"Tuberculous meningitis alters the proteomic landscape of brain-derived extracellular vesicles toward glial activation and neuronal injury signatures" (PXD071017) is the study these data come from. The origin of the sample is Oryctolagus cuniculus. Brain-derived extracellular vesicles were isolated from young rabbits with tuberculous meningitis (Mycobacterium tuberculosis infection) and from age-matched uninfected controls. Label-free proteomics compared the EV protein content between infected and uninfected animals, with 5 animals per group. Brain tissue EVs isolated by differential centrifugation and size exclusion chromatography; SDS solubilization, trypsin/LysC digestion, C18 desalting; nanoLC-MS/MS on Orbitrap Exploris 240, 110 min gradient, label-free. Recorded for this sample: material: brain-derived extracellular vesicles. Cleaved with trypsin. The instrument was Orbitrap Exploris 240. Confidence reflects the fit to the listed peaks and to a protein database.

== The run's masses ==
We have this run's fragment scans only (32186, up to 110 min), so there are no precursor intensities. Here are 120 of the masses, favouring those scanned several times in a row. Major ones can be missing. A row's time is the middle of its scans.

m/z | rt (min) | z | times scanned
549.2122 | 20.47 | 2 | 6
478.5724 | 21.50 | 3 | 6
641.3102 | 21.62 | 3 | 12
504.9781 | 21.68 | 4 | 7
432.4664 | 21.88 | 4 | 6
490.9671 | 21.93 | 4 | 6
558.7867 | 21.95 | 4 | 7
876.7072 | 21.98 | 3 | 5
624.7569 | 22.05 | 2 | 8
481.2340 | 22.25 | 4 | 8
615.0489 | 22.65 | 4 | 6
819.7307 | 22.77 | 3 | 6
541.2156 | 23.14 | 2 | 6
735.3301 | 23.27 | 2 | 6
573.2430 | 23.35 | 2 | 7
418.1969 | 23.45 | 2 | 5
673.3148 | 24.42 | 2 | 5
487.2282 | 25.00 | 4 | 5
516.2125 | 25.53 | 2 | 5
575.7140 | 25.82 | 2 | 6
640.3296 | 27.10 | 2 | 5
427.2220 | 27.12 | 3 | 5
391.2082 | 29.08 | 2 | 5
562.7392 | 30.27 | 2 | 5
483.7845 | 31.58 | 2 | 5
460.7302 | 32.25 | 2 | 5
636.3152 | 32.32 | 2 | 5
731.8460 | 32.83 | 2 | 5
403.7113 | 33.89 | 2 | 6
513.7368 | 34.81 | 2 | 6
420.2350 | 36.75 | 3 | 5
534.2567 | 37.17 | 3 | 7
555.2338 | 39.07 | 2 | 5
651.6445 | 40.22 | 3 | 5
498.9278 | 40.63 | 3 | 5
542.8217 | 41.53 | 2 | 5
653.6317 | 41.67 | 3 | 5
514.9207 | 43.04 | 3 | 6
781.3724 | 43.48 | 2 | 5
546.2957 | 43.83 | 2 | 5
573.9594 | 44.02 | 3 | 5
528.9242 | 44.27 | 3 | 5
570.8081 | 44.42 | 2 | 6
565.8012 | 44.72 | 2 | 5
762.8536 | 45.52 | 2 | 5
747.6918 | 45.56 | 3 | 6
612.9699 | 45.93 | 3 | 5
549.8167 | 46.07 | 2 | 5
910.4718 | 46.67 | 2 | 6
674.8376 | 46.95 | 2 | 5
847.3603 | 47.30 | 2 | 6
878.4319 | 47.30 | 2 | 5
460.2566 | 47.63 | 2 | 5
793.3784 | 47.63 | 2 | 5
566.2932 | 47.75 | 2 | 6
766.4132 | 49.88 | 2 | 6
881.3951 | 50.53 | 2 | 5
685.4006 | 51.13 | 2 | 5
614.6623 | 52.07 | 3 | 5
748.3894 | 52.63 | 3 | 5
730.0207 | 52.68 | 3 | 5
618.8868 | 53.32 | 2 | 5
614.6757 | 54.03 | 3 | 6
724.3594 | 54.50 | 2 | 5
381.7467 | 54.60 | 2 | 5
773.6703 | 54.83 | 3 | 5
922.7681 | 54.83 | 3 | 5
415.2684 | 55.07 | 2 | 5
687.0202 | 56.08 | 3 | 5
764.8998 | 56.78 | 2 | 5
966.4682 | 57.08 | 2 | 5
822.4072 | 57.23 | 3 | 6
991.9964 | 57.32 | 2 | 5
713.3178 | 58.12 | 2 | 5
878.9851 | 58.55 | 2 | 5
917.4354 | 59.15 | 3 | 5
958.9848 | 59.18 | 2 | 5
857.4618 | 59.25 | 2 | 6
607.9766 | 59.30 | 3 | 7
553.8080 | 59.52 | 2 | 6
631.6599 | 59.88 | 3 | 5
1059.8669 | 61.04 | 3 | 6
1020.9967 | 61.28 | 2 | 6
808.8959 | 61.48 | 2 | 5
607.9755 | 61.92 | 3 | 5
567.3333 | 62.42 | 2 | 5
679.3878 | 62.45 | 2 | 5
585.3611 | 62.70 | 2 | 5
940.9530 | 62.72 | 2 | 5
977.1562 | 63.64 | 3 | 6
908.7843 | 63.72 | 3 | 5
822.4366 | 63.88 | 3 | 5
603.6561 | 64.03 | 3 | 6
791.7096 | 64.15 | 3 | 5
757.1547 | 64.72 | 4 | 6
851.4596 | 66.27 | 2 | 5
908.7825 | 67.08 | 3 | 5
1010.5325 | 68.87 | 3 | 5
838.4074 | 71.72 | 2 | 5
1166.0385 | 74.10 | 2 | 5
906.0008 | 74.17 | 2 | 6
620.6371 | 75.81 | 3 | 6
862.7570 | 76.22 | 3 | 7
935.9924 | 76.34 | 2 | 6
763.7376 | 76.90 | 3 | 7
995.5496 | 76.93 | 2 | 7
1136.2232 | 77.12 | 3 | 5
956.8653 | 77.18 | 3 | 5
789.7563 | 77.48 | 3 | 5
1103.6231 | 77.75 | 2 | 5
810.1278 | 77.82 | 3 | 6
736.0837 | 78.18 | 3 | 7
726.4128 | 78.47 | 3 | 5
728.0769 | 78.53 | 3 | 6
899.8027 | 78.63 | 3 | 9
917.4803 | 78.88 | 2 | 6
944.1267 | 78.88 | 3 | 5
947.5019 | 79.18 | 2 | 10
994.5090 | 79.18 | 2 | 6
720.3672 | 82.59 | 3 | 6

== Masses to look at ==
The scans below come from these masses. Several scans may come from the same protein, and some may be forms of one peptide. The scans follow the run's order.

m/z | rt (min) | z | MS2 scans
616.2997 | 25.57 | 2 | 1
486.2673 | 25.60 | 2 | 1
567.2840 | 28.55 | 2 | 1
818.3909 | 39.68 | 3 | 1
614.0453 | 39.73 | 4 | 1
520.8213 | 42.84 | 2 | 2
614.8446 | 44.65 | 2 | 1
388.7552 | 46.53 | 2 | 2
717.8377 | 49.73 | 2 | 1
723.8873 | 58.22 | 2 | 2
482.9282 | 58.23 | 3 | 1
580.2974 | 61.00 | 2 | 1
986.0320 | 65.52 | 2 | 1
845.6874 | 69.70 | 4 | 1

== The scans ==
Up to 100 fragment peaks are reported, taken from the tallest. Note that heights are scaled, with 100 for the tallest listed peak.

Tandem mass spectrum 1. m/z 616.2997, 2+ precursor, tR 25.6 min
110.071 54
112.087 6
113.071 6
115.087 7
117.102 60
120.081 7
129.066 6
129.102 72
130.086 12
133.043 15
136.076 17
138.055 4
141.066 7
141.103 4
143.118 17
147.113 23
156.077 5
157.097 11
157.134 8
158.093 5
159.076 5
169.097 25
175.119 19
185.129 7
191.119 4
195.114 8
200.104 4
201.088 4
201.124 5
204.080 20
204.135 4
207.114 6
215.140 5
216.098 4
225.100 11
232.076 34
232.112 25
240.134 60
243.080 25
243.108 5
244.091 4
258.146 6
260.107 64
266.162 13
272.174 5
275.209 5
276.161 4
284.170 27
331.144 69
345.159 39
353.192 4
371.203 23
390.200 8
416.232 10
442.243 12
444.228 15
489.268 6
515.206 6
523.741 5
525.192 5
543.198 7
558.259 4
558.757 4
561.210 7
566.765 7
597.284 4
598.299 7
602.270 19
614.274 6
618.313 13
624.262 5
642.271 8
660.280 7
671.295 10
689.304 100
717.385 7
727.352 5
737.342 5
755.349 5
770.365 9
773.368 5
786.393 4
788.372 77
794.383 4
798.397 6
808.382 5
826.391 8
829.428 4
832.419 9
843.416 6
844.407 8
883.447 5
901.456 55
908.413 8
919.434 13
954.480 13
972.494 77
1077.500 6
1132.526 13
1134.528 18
Proposed sequence: VC(+57.02)ALVSC(+57.02)ASHK (99%)
From: Aldo-keto reductase family 1 member B1 (AKR1B1, P15122)
Ions assigned:
147.11 y1
284.17 y2
371.20 y3
442.24 y4
602.27 y5
689.30 y6
345.16 y6^2
788.37 y7
901.46 y8
972.49 y9
1132.53 y10
566.77 y10^2
260.11 b2
331.14 b3
444.23 b4
129.10 y1-H2O
130.09 y1-NH3
266.16 y2-H2O
353.19 y3-H2O
671.30 y6-H2O
770.37 y7-H2O
883.45 y8-H2O
954.48 y9-H2O
232.11 a2
416.23 a4
141.07 int. AS-H2O
157.13 int. AL-CO
159.08 int. AS
185.13 int. AL
204.08 int. C(+57.02)A-CO
225.10 int. SH
232.08 int. C(+57.02)A
110.07 imm. H
133.04 imm. C(cam)

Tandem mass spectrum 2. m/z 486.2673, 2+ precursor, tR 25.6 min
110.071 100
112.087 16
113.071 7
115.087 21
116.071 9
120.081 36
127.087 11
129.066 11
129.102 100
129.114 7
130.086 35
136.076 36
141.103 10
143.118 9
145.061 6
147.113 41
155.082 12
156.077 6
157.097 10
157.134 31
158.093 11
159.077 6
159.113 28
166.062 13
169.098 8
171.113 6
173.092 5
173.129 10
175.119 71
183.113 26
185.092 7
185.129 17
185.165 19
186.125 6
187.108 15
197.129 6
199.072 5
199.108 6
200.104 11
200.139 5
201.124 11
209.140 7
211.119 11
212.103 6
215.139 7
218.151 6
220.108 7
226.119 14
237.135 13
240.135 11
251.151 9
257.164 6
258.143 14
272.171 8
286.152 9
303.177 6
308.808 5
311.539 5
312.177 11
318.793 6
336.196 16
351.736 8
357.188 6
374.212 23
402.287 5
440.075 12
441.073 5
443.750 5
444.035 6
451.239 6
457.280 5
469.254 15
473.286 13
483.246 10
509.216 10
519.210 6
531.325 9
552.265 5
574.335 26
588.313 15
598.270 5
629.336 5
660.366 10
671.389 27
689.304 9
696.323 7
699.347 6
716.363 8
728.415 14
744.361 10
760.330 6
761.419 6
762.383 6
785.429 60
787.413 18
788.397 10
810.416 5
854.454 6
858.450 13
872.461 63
Proposed sequence: VSGGPSLAQR (99%)
From: Eukaryotic translation initiation factor 3 subunit L (EIF3L, G1SED9)
Ions assigned:
175.12 y1
303.18 y2
374.21 y3
574.34 y5
671.39 y6
336.20 y6^2
728.42 y7
785.43 y8
872.46 y9
187.11 b2
158.09 y1-NH3
286.15 y2-NH3
357.19 y3-NH3
854.45 y9-H2O
169.10 b2-H2O
226.12 b3-H2O
159.11 a2
212.10 int. GGP
112.09 imm. R-NH3
129.11 imm. R

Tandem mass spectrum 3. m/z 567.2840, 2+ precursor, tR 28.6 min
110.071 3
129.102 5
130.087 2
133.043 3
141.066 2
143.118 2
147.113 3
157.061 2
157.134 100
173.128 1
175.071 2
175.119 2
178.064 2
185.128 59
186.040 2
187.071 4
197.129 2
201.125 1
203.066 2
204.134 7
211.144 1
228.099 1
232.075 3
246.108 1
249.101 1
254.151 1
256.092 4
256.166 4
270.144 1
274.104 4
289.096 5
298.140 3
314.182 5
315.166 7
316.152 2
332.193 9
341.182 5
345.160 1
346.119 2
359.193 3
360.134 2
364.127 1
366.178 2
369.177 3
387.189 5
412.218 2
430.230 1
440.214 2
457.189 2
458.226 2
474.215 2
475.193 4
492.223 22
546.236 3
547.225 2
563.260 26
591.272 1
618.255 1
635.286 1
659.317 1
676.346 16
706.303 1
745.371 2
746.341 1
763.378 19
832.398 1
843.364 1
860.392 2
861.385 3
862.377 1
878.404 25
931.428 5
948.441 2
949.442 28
Proposed sequence: unidentified

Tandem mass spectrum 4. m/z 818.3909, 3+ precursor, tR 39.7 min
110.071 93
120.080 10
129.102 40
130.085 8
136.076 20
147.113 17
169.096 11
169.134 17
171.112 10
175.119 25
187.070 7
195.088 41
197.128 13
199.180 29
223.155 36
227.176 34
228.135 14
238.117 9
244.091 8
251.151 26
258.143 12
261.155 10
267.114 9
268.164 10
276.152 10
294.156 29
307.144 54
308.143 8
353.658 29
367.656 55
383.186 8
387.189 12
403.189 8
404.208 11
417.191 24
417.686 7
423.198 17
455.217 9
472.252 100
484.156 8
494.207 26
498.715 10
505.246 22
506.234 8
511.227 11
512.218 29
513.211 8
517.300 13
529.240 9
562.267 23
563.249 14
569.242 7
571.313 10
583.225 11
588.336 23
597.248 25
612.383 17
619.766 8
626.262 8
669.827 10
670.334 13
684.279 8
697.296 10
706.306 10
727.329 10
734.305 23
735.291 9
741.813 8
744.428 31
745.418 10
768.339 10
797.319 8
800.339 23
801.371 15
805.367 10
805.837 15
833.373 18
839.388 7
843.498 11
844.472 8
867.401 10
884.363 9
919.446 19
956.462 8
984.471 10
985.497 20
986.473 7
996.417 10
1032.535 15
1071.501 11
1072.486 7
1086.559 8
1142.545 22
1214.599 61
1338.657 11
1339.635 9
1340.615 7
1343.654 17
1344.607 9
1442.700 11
Proposed sequence: HIDC(+57.02)AHVYQNENEVGVALQEK (99%)
From: Aldo-keto reductase family 1 member B1 (AKR1B1, P15122)
Ions assigned:
147.11 y1
276.15 y2
404.21 y3
517.30 y4
588.34 y5
744.43 y7
843.50 y8
251.15 b2
597.25 b5
734.31 b6
367.66 b6^2
833.37 b7
417.19 b7^2
498.72 b8^2
619.77 b10^2
805.84 b13^2
129.10 y1-H2O
130.09 y1-NH3
258.14 y2-H2O
387.19 y3-NH3
571.31 y5-NH3
797.32 b13-NH3^2
223.16 a2
706.31 a6
228.14 int. GVA
110.07 imm. H
136.08 imm. Y
Probable co-eluting peptide: LIAPVADNEAAVPNNK, charge 2, m/z 818.44; its peaks: b2 227.18, y2 261.16, y4 472.25, y10 1071.50, y11 1142.55, y13 1338.66

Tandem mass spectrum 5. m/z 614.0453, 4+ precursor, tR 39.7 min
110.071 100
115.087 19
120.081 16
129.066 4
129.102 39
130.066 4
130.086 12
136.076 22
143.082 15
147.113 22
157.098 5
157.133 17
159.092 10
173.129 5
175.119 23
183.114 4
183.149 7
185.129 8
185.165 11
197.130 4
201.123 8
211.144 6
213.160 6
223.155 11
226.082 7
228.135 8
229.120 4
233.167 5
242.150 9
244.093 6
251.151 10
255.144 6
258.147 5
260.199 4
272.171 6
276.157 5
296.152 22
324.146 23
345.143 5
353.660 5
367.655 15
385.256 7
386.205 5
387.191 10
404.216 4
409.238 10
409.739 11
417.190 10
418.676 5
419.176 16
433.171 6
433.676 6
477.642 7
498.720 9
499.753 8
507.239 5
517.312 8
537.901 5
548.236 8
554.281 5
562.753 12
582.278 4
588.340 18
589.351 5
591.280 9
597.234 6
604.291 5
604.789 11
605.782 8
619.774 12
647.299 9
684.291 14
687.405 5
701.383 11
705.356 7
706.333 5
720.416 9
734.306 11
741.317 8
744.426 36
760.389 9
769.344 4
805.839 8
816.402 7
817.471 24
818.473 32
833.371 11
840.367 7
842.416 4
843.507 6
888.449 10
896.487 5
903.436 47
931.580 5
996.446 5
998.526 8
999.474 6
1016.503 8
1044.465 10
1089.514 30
The same neutral mass as scan 4, in a different charge state and at about the same time. The peaks in common include scan 4's b10^2, b13^2, y1, y2, y3, y5, y7 and y8.
Proposed sequence: HIDC(+57.02)AHVYQNENEVGVALQEK (99%)
From: Aldo-keto reductase family 1 member B1 (AKR1B1, P15122)
Ions assigned:
147.11 y1
276.16 y2
404.22 y3
588.34 y5
687.41 y6
744.43 y7
843.51 y8
251.15 b2
734.31 b6
367.66 b6^2
833.37 b7
417.19 b7^2
996.45 b8
498.72 b8^2
562.75 b9^2
619.77 b10^2
684.29 b11^2
741.32 b12^2
805.84 b13^2
1089.51 b19^2
129.10 y1-H2O
130.09 y1-NH3
258.15 y2-H2O
130.07 y2-NH3^2
386.21 y3-H2O
387.19 y3-NH3
223.16 a2
228.14 int. GVA
110.07 imm. H
136.08 imm. Y
Probable co-eluting peptide: AASDIAM(+15.99)TELPPTHPIR, charge 3, m/z 612.65; its peaks: b2 143.08, y1 175.12, b4 345.14, y3 385.26, y6 720.42, y7 817.47

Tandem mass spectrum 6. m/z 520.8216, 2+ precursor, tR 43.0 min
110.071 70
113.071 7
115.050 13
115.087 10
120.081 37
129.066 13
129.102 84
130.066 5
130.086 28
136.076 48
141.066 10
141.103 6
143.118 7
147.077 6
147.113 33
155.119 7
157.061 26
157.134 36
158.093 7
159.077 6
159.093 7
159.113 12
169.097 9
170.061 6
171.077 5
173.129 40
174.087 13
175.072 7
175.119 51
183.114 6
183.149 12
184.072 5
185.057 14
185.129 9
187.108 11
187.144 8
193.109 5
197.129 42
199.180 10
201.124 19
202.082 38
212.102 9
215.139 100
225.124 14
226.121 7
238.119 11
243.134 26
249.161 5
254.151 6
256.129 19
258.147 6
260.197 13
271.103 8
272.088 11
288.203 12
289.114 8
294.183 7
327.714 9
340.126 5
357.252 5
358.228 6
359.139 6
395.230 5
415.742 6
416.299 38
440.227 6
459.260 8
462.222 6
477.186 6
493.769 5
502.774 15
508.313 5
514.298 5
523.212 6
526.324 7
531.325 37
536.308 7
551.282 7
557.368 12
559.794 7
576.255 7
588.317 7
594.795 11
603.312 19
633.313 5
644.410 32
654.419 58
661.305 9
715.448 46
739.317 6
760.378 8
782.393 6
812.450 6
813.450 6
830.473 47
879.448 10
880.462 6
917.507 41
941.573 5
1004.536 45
Proposed sequence: VSSLPPVTLK (90%)
From: Cathepsin D (A5HC45)
Ions assigned:
147.11 y1
260.20 y2
557.37 y5
654.42 y6
327.71 y6^2
941.57 y9
187.11 b2
129.10 y1-H2O
130.09 y1-NH3
169.10 b2-H2O
256.13 b3-H2O
159.11 a2

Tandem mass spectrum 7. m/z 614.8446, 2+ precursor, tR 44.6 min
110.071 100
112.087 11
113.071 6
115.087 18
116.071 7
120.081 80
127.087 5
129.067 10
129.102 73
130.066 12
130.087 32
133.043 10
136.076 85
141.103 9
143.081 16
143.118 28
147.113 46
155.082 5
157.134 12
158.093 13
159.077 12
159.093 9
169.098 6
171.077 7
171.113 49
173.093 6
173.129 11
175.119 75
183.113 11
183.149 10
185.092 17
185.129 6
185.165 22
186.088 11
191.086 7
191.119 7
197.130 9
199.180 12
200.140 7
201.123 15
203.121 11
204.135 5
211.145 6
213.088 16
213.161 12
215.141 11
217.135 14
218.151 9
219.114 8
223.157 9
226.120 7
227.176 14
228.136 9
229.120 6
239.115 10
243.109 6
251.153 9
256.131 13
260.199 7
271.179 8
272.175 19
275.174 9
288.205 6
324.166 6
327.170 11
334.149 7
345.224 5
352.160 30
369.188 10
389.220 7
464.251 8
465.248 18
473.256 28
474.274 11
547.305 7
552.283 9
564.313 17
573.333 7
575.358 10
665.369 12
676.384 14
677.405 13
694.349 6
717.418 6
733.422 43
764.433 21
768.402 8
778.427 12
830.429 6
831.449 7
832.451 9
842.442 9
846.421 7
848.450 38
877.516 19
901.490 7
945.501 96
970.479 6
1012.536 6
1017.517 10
Proposed sequence: (+42.01)-ATHLVLYNGAK (90%)
From: Aldo-keto reductase family 1 member B1 (AKR1B1, P15122)
Ions assigned:
147.11 y1
218.15 y2
275.17 y3
389.22 y4
552.28 y5
665.37 y6
764.43 y7
877.52 y8
352.16 b3
465.25 b4
564.31 b5
677.41 b6
129.10 y1-H2O
130.09 y1-NH3
200.14 y2-H2O
201.12 y2-NH3
334.15 b3-H2O
324.17 a3
243.11 int. NGA
110.07 imm. H
136.08 imm. Y

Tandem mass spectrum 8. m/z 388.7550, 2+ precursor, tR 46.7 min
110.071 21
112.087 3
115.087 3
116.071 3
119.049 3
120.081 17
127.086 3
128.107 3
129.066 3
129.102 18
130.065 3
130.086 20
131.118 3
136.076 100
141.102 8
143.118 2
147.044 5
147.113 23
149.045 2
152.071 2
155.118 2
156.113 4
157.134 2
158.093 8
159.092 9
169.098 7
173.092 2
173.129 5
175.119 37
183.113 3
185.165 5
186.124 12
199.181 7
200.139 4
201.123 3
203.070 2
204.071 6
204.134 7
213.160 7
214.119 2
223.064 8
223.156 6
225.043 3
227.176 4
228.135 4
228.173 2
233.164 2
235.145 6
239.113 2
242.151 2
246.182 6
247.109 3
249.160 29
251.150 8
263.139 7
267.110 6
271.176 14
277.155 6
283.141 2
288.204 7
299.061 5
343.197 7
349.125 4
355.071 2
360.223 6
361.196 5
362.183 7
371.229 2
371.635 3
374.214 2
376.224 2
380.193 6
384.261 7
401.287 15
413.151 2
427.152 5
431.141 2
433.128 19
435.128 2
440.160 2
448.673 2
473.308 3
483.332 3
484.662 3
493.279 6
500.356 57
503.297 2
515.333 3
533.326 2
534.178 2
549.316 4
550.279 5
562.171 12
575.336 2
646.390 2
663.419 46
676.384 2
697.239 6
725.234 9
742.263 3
Proposed sequence: LKAAFVK (35%) or other (65%)
From: GATA zinc finger domain containing 2A (GATAD2A, A0A5F9DKS3), if the peptide is right
Ions assigned:
147.11 y1
246.18 y2
663.42 y6
384.26 b4
129.10 y1-H2O
130.09 y1-NH3
228.17 y2-H2O
376.22 y3-NH3
646.39 y6-NH3
120.08 imm. F

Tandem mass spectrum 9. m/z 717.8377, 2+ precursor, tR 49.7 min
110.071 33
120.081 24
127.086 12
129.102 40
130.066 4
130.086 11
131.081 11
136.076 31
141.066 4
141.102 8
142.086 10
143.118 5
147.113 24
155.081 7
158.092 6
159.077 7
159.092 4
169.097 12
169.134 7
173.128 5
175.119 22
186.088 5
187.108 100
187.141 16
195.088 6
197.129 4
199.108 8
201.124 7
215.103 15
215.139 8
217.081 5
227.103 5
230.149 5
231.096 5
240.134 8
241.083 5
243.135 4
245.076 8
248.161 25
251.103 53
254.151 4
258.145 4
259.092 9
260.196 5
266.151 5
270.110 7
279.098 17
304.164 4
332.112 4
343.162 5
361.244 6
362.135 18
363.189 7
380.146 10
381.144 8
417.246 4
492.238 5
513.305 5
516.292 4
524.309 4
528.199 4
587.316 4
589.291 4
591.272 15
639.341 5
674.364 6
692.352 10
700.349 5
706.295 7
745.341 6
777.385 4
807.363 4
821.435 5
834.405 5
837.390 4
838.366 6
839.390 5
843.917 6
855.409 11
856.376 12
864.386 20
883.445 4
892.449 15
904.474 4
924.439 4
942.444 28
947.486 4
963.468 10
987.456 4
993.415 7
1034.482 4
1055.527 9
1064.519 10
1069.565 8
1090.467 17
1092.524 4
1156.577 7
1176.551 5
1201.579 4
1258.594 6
Proposed sequence: DYTLSSEDYTLK (99%)
From: Cathepsin D (A5HC45)
Ions assigned:
147.11 y1
260.20 y2
361.24 y3
524.31 y4
639.34 y5
855.41 y7
942.44 y8
1055.53 y9
1156.58 y10
279.10 b2
380.15 b3
129.10 y1-H2O
130.09 y1-NH3
924.44 y8-H2O
362.14 b3-H2O
251.10 a2
332.11 int. SED
136.08 imm. Y
Probable co-eluting peptide: DVQGTEEEKAPPALFGHTVGDSLEDTK, charge 4, m/z 718.35; its peaks: b2 215.10, y2 248.16, b3 343.16, y3 363.19, y6 692.35, y9 963.47, y10 1064.52, y11 1201.58, y12 1258.59

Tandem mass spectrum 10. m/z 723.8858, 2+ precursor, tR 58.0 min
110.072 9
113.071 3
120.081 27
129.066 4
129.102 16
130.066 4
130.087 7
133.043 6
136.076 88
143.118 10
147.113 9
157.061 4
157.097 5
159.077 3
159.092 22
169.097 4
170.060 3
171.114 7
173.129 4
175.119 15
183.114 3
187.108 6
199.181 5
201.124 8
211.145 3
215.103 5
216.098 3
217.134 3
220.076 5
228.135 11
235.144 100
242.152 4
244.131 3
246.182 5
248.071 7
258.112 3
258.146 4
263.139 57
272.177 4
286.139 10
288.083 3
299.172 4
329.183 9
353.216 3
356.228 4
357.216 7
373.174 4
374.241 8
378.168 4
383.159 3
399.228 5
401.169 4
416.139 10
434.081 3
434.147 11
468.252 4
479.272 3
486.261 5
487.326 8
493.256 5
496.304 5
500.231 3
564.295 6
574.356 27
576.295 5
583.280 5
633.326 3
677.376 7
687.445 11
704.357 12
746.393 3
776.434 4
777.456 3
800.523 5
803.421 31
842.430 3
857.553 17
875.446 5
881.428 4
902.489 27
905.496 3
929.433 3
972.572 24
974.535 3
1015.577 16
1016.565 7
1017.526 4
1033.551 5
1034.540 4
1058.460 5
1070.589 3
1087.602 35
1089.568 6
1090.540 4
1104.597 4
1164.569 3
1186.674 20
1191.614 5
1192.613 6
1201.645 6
Proposed sequence: GVVSAEQVIAGFNR (90%)
From: Prefoldin subunit 2 (PFDN2, G1SHF1)
Ions assigned:
175.12 y1
493.26 y4
564.30 y5
677.38 y6
776.43 y7
1033.55 y9
1104.60 y10
1191.61 y11
157.10 b2
129.10 a2
120.08 imm. F
1192.61 y11 M+1

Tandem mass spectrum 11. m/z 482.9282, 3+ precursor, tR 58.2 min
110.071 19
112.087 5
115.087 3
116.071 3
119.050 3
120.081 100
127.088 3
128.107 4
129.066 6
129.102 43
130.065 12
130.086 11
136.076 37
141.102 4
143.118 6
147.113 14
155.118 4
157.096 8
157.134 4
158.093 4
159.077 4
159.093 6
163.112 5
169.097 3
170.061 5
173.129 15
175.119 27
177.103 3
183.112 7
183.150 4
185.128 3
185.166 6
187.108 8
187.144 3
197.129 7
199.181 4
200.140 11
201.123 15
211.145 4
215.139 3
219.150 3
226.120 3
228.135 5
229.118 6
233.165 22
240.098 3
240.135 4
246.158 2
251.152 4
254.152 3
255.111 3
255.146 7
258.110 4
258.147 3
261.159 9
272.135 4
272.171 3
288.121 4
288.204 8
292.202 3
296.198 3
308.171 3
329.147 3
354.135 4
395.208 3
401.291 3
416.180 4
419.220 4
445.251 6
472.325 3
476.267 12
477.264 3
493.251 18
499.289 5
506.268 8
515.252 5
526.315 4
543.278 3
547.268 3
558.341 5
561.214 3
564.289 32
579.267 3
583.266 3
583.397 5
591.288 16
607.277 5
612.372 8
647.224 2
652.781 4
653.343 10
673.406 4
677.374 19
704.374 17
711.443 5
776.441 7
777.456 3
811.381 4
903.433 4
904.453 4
The same neutral mass as scan 10, in a different charge state and at about the same time. Shared peaks include that scan's b2, y1, y4, y5, y6 and y7.
Proposed sequence: GVVSAEQVIAGFNR (99%)
From: Prefoldin subunit 2 (PFDN2, G1SHF1)
Ions assigned:
175.12 y1
493.25 y4
564.29 y5
677.37 y6
776.44 y7
157.10 b2
543.28 b6
158.09 y1-NH3
272.14 y2-NH3
547.27 y5-NH3
129.10 a2
240.14 int. VSA-H2O
258.15 int. VSA
288.12 int. SAE
329.15 int. AEQ
416.18 int. SAEQ
112.09 imm. R-NH3
120.08 imm. F

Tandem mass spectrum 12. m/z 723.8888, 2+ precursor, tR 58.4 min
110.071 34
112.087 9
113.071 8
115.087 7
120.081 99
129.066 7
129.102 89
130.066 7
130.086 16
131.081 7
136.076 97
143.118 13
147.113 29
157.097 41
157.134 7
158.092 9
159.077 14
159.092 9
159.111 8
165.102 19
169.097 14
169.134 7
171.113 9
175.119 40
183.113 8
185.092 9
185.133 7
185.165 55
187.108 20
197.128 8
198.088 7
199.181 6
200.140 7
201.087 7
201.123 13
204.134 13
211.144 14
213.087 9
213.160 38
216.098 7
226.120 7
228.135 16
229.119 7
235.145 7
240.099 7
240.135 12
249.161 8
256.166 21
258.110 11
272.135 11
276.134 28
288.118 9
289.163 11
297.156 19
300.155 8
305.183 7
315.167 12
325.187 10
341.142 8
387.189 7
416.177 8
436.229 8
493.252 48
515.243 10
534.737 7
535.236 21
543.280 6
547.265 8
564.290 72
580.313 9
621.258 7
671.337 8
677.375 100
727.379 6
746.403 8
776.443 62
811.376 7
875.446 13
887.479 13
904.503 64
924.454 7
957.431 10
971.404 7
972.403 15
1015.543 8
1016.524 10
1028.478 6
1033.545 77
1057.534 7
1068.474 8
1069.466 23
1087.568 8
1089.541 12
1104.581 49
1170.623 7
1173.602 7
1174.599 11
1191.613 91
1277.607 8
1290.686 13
The same neutral mass as scan 11, in a different charge state and at about the same time. Shared peaks include scan 11's b2, b6, y1, y4, y5, y6 and y7.
Proposed sequence: GVVSAEQVIAGFNR (99%)
From: Prefoldin subunit 2 (PFDN2, G1SHF1)
Ions assigned:
175.12 y1
289.16 y2
436.23 y3
493.25 y4
564.29 y5
677.38 y6
776.44 y7
904.50 y8
1033.55 y9
1104.58 y10
1191.61 y11
1290.69 y12
157.10 b2
256.17 b3
543.28 b6
671.34 b7
158.09 y1-NH3
272.14 y2-NH3
547.27 y5-NH3
887.48 y8-NH3
1015.54 y9-H2O
1016.52 y9-NH3
1173.60 y11-H2O
325.19 b4-H2O
129.10 a2
129.07 int. AG
131.08 int. SA-CO
159.08 int. SA
159.11 int. VS-CO
169.10 int. VS-H2O
185.17 int. VI-CO
187.11 int. VS
200.14 int. QV-CO
201.09 int. AE
213.16 int. VI
228.14 int. QV
240.10 int. EQ-H2O
258.11 int. EQ
276.13 int. AGF
288.12 int. SAE
387.19 int. VSAE
416.18 int. SAEQ
112.09 imm. R-NH3
120.08 imm. F

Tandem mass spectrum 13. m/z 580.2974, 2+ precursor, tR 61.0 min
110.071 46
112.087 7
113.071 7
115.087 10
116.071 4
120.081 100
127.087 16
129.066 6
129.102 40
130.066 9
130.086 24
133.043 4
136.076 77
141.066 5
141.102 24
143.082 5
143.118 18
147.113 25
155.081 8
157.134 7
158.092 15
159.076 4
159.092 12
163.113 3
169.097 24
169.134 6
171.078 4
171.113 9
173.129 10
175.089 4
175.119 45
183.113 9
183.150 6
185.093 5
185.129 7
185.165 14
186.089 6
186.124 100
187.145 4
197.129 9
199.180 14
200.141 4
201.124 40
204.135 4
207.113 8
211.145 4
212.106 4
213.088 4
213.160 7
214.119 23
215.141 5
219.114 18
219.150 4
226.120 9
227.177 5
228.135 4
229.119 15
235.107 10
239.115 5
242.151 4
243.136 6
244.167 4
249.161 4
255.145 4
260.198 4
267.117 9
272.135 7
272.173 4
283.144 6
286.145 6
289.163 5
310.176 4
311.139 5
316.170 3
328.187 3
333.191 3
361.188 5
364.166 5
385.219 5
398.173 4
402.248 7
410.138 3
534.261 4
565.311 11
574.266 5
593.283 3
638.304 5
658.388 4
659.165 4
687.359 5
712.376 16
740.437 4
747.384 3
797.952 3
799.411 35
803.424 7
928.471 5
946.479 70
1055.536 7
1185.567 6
Proposed sequence: NVFSFYLNR (99%)
From: Cathepsin D (A5HC45)
Ions assigned:
175.12 y1
289.16 y2
402.25 y3
565.31 y4
712.38 y5
799.41 y6
946.48 y7
214.12 b2
361.19 b3
158.09 y1-NH3
272.14 y2-NH3
385.22 y3-NH3
928.47 y7-H2O
186.12 a2
333.19 a3
200.14 int. LN-CO
207.11 int. FS-CO
228.14 int. LN
235.11 int. FS
283.14 int. FY-CO
311.14 int. FY
398.17 int. SFY
112.09 imm. R-NH3
120.08 imm. F
136.08 imm. Y

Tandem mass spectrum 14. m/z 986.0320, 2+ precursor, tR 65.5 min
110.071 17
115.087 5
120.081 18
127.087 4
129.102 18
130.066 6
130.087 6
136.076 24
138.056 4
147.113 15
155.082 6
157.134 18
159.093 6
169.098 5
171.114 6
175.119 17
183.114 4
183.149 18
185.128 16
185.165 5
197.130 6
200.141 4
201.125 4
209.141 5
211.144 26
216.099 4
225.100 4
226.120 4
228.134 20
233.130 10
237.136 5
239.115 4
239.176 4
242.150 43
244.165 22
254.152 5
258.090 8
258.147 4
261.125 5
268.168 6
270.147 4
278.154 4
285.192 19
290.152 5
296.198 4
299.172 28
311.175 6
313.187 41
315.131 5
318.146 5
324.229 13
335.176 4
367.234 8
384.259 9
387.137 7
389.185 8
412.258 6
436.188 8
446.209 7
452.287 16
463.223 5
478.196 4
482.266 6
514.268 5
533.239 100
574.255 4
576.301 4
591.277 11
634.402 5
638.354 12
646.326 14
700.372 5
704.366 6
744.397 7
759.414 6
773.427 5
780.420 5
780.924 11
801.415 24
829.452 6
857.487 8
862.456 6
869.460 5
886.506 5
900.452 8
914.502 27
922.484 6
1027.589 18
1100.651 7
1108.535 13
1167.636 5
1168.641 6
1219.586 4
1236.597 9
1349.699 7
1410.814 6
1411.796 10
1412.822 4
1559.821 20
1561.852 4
Proposed sequence: AIGAVPLIQGEYIIPC(+57.02)EK (99%)
From: Cathepsin D (A5HC45)
Ions assigned:
147.11 y1
436.19 y3
533.24 y4
646.33 y5
759.41 y6
922.48 y7
1108.54 y9
1236.60 y10
1349.70 y11
1559.82 y13
780.42 y13^2
185.13 b2
242.15 b3
313.19 b4
412.26 b5
129.10 y1-H2O
130.09 y1-NH3
258.15 y2-H2O
1219.59 y10-NH3
157.13 a2
285.19 a4
228.13 int. GAV
268.17 int. AVP
299.17 int. IQG
315.13 int. QGE
324.23 int. PLI
387.14 int. PC(+57.02)E
452.29 int. PLIQ
463.22 int. GEYI
478.20 int. QGEY
638.35 int. PLIQGE
136.08 imm. Y

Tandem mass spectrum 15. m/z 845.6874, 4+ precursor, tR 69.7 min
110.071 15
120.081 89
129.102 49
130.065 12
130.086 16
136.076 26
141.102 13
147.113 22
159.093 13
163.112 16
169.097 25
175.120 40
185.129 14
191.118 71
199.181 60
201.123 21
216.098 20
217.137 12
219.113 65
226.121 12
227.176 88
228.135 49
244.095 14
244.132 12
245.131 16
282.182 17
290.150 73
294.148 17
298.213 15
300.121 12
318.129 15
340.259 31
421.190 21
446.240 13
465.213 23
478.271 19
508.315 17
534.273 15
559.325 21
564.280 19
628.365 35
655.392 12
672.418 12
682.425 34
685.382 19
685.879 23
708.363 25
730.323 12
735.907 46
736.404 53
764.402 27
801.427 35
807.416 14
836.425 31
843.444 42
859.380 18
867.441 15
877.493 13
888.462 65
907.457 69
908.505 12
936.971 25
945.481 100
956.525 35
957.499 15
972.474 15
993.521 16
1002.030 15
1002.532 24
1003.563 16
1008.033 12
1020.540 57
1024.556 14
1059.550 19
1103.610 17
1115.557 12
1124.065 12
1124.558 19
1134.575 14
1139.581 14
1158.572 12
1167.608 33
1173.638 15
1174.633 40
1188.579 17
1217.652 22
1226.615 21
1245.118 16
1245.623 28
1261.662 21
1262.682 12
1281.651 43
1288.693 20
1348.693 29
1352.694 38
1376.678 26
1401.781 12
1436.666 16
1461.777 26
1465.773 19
Proposed sequence: unidentified
Part of the spectrum fits: ILLANFLAQTEALM(+15.99)K, charge 2, m/z 846.48; its peaks: y1 147.11, b2 227.18, y2 294.15, b3 340.26, y4 478.27, y6 708.36, y8 907.46, y9 1020.54, y10 1167.61, y11 1281.65, y12 1352.69, y13 1465.77

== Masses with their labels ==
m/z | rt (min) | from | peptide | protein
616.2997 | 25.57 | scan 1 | VC(+57.02)ALVSC(+57.02)ASHK | AKR1B1
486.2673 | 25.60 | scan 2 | VSGGPSLAQR | EIF3L
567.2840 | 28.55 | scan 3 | no label | -
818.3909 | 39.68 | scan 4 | HIDC(+57.02)AHVYQNENEVGVALQEK | AKR1B1
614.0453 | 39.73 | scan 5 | HIDC(+57.02)AHVYQNENEVGVALQEK | AKR1B1
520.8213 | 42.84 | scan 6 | VSSLPPVTLK | Cathepsin D (A5HC45)
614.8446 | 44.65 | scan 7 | (+42.01)-ATHLVLYNGAK | AKR1B1
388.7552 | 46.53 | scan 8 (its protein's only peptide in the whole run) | LKAAFVK (only a guess) | GATAD2A, if the peptide is right (rests on one peptide)
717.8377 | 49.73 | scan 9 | DYTLSSEDYTLK | Cathepsin D (A5HC45)
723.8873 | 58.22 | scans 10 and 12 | GVVSAEQVIAGFNR | PFDN2
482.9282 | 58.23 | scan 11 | GVVSAEQVIAGFNR | PFDN2
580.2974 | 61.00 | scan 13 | NVFSFYLNR | Cathepsin D (A5HC45)
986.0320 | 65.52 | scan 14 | AIGAVPLIQGEYIIPC(+57.02)EK | Cathepsin D (A5HC45)
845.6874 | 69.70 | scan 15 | no label | -

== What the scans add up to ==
- Scans 1, 4, 5 and 7: 3 peptides of Aldo-keto reductase family 1 member B1 (AKR1B1, P15122). These scans cover residues 2-12, 42-62 and 298-308 of its 316 residues.
- Scans 6, 9, 13 and 14: 4 peptides of Cathepsin D (A5HC45). These scans cover residues 124-132, 211-238 and 243-254 of its 292 residues.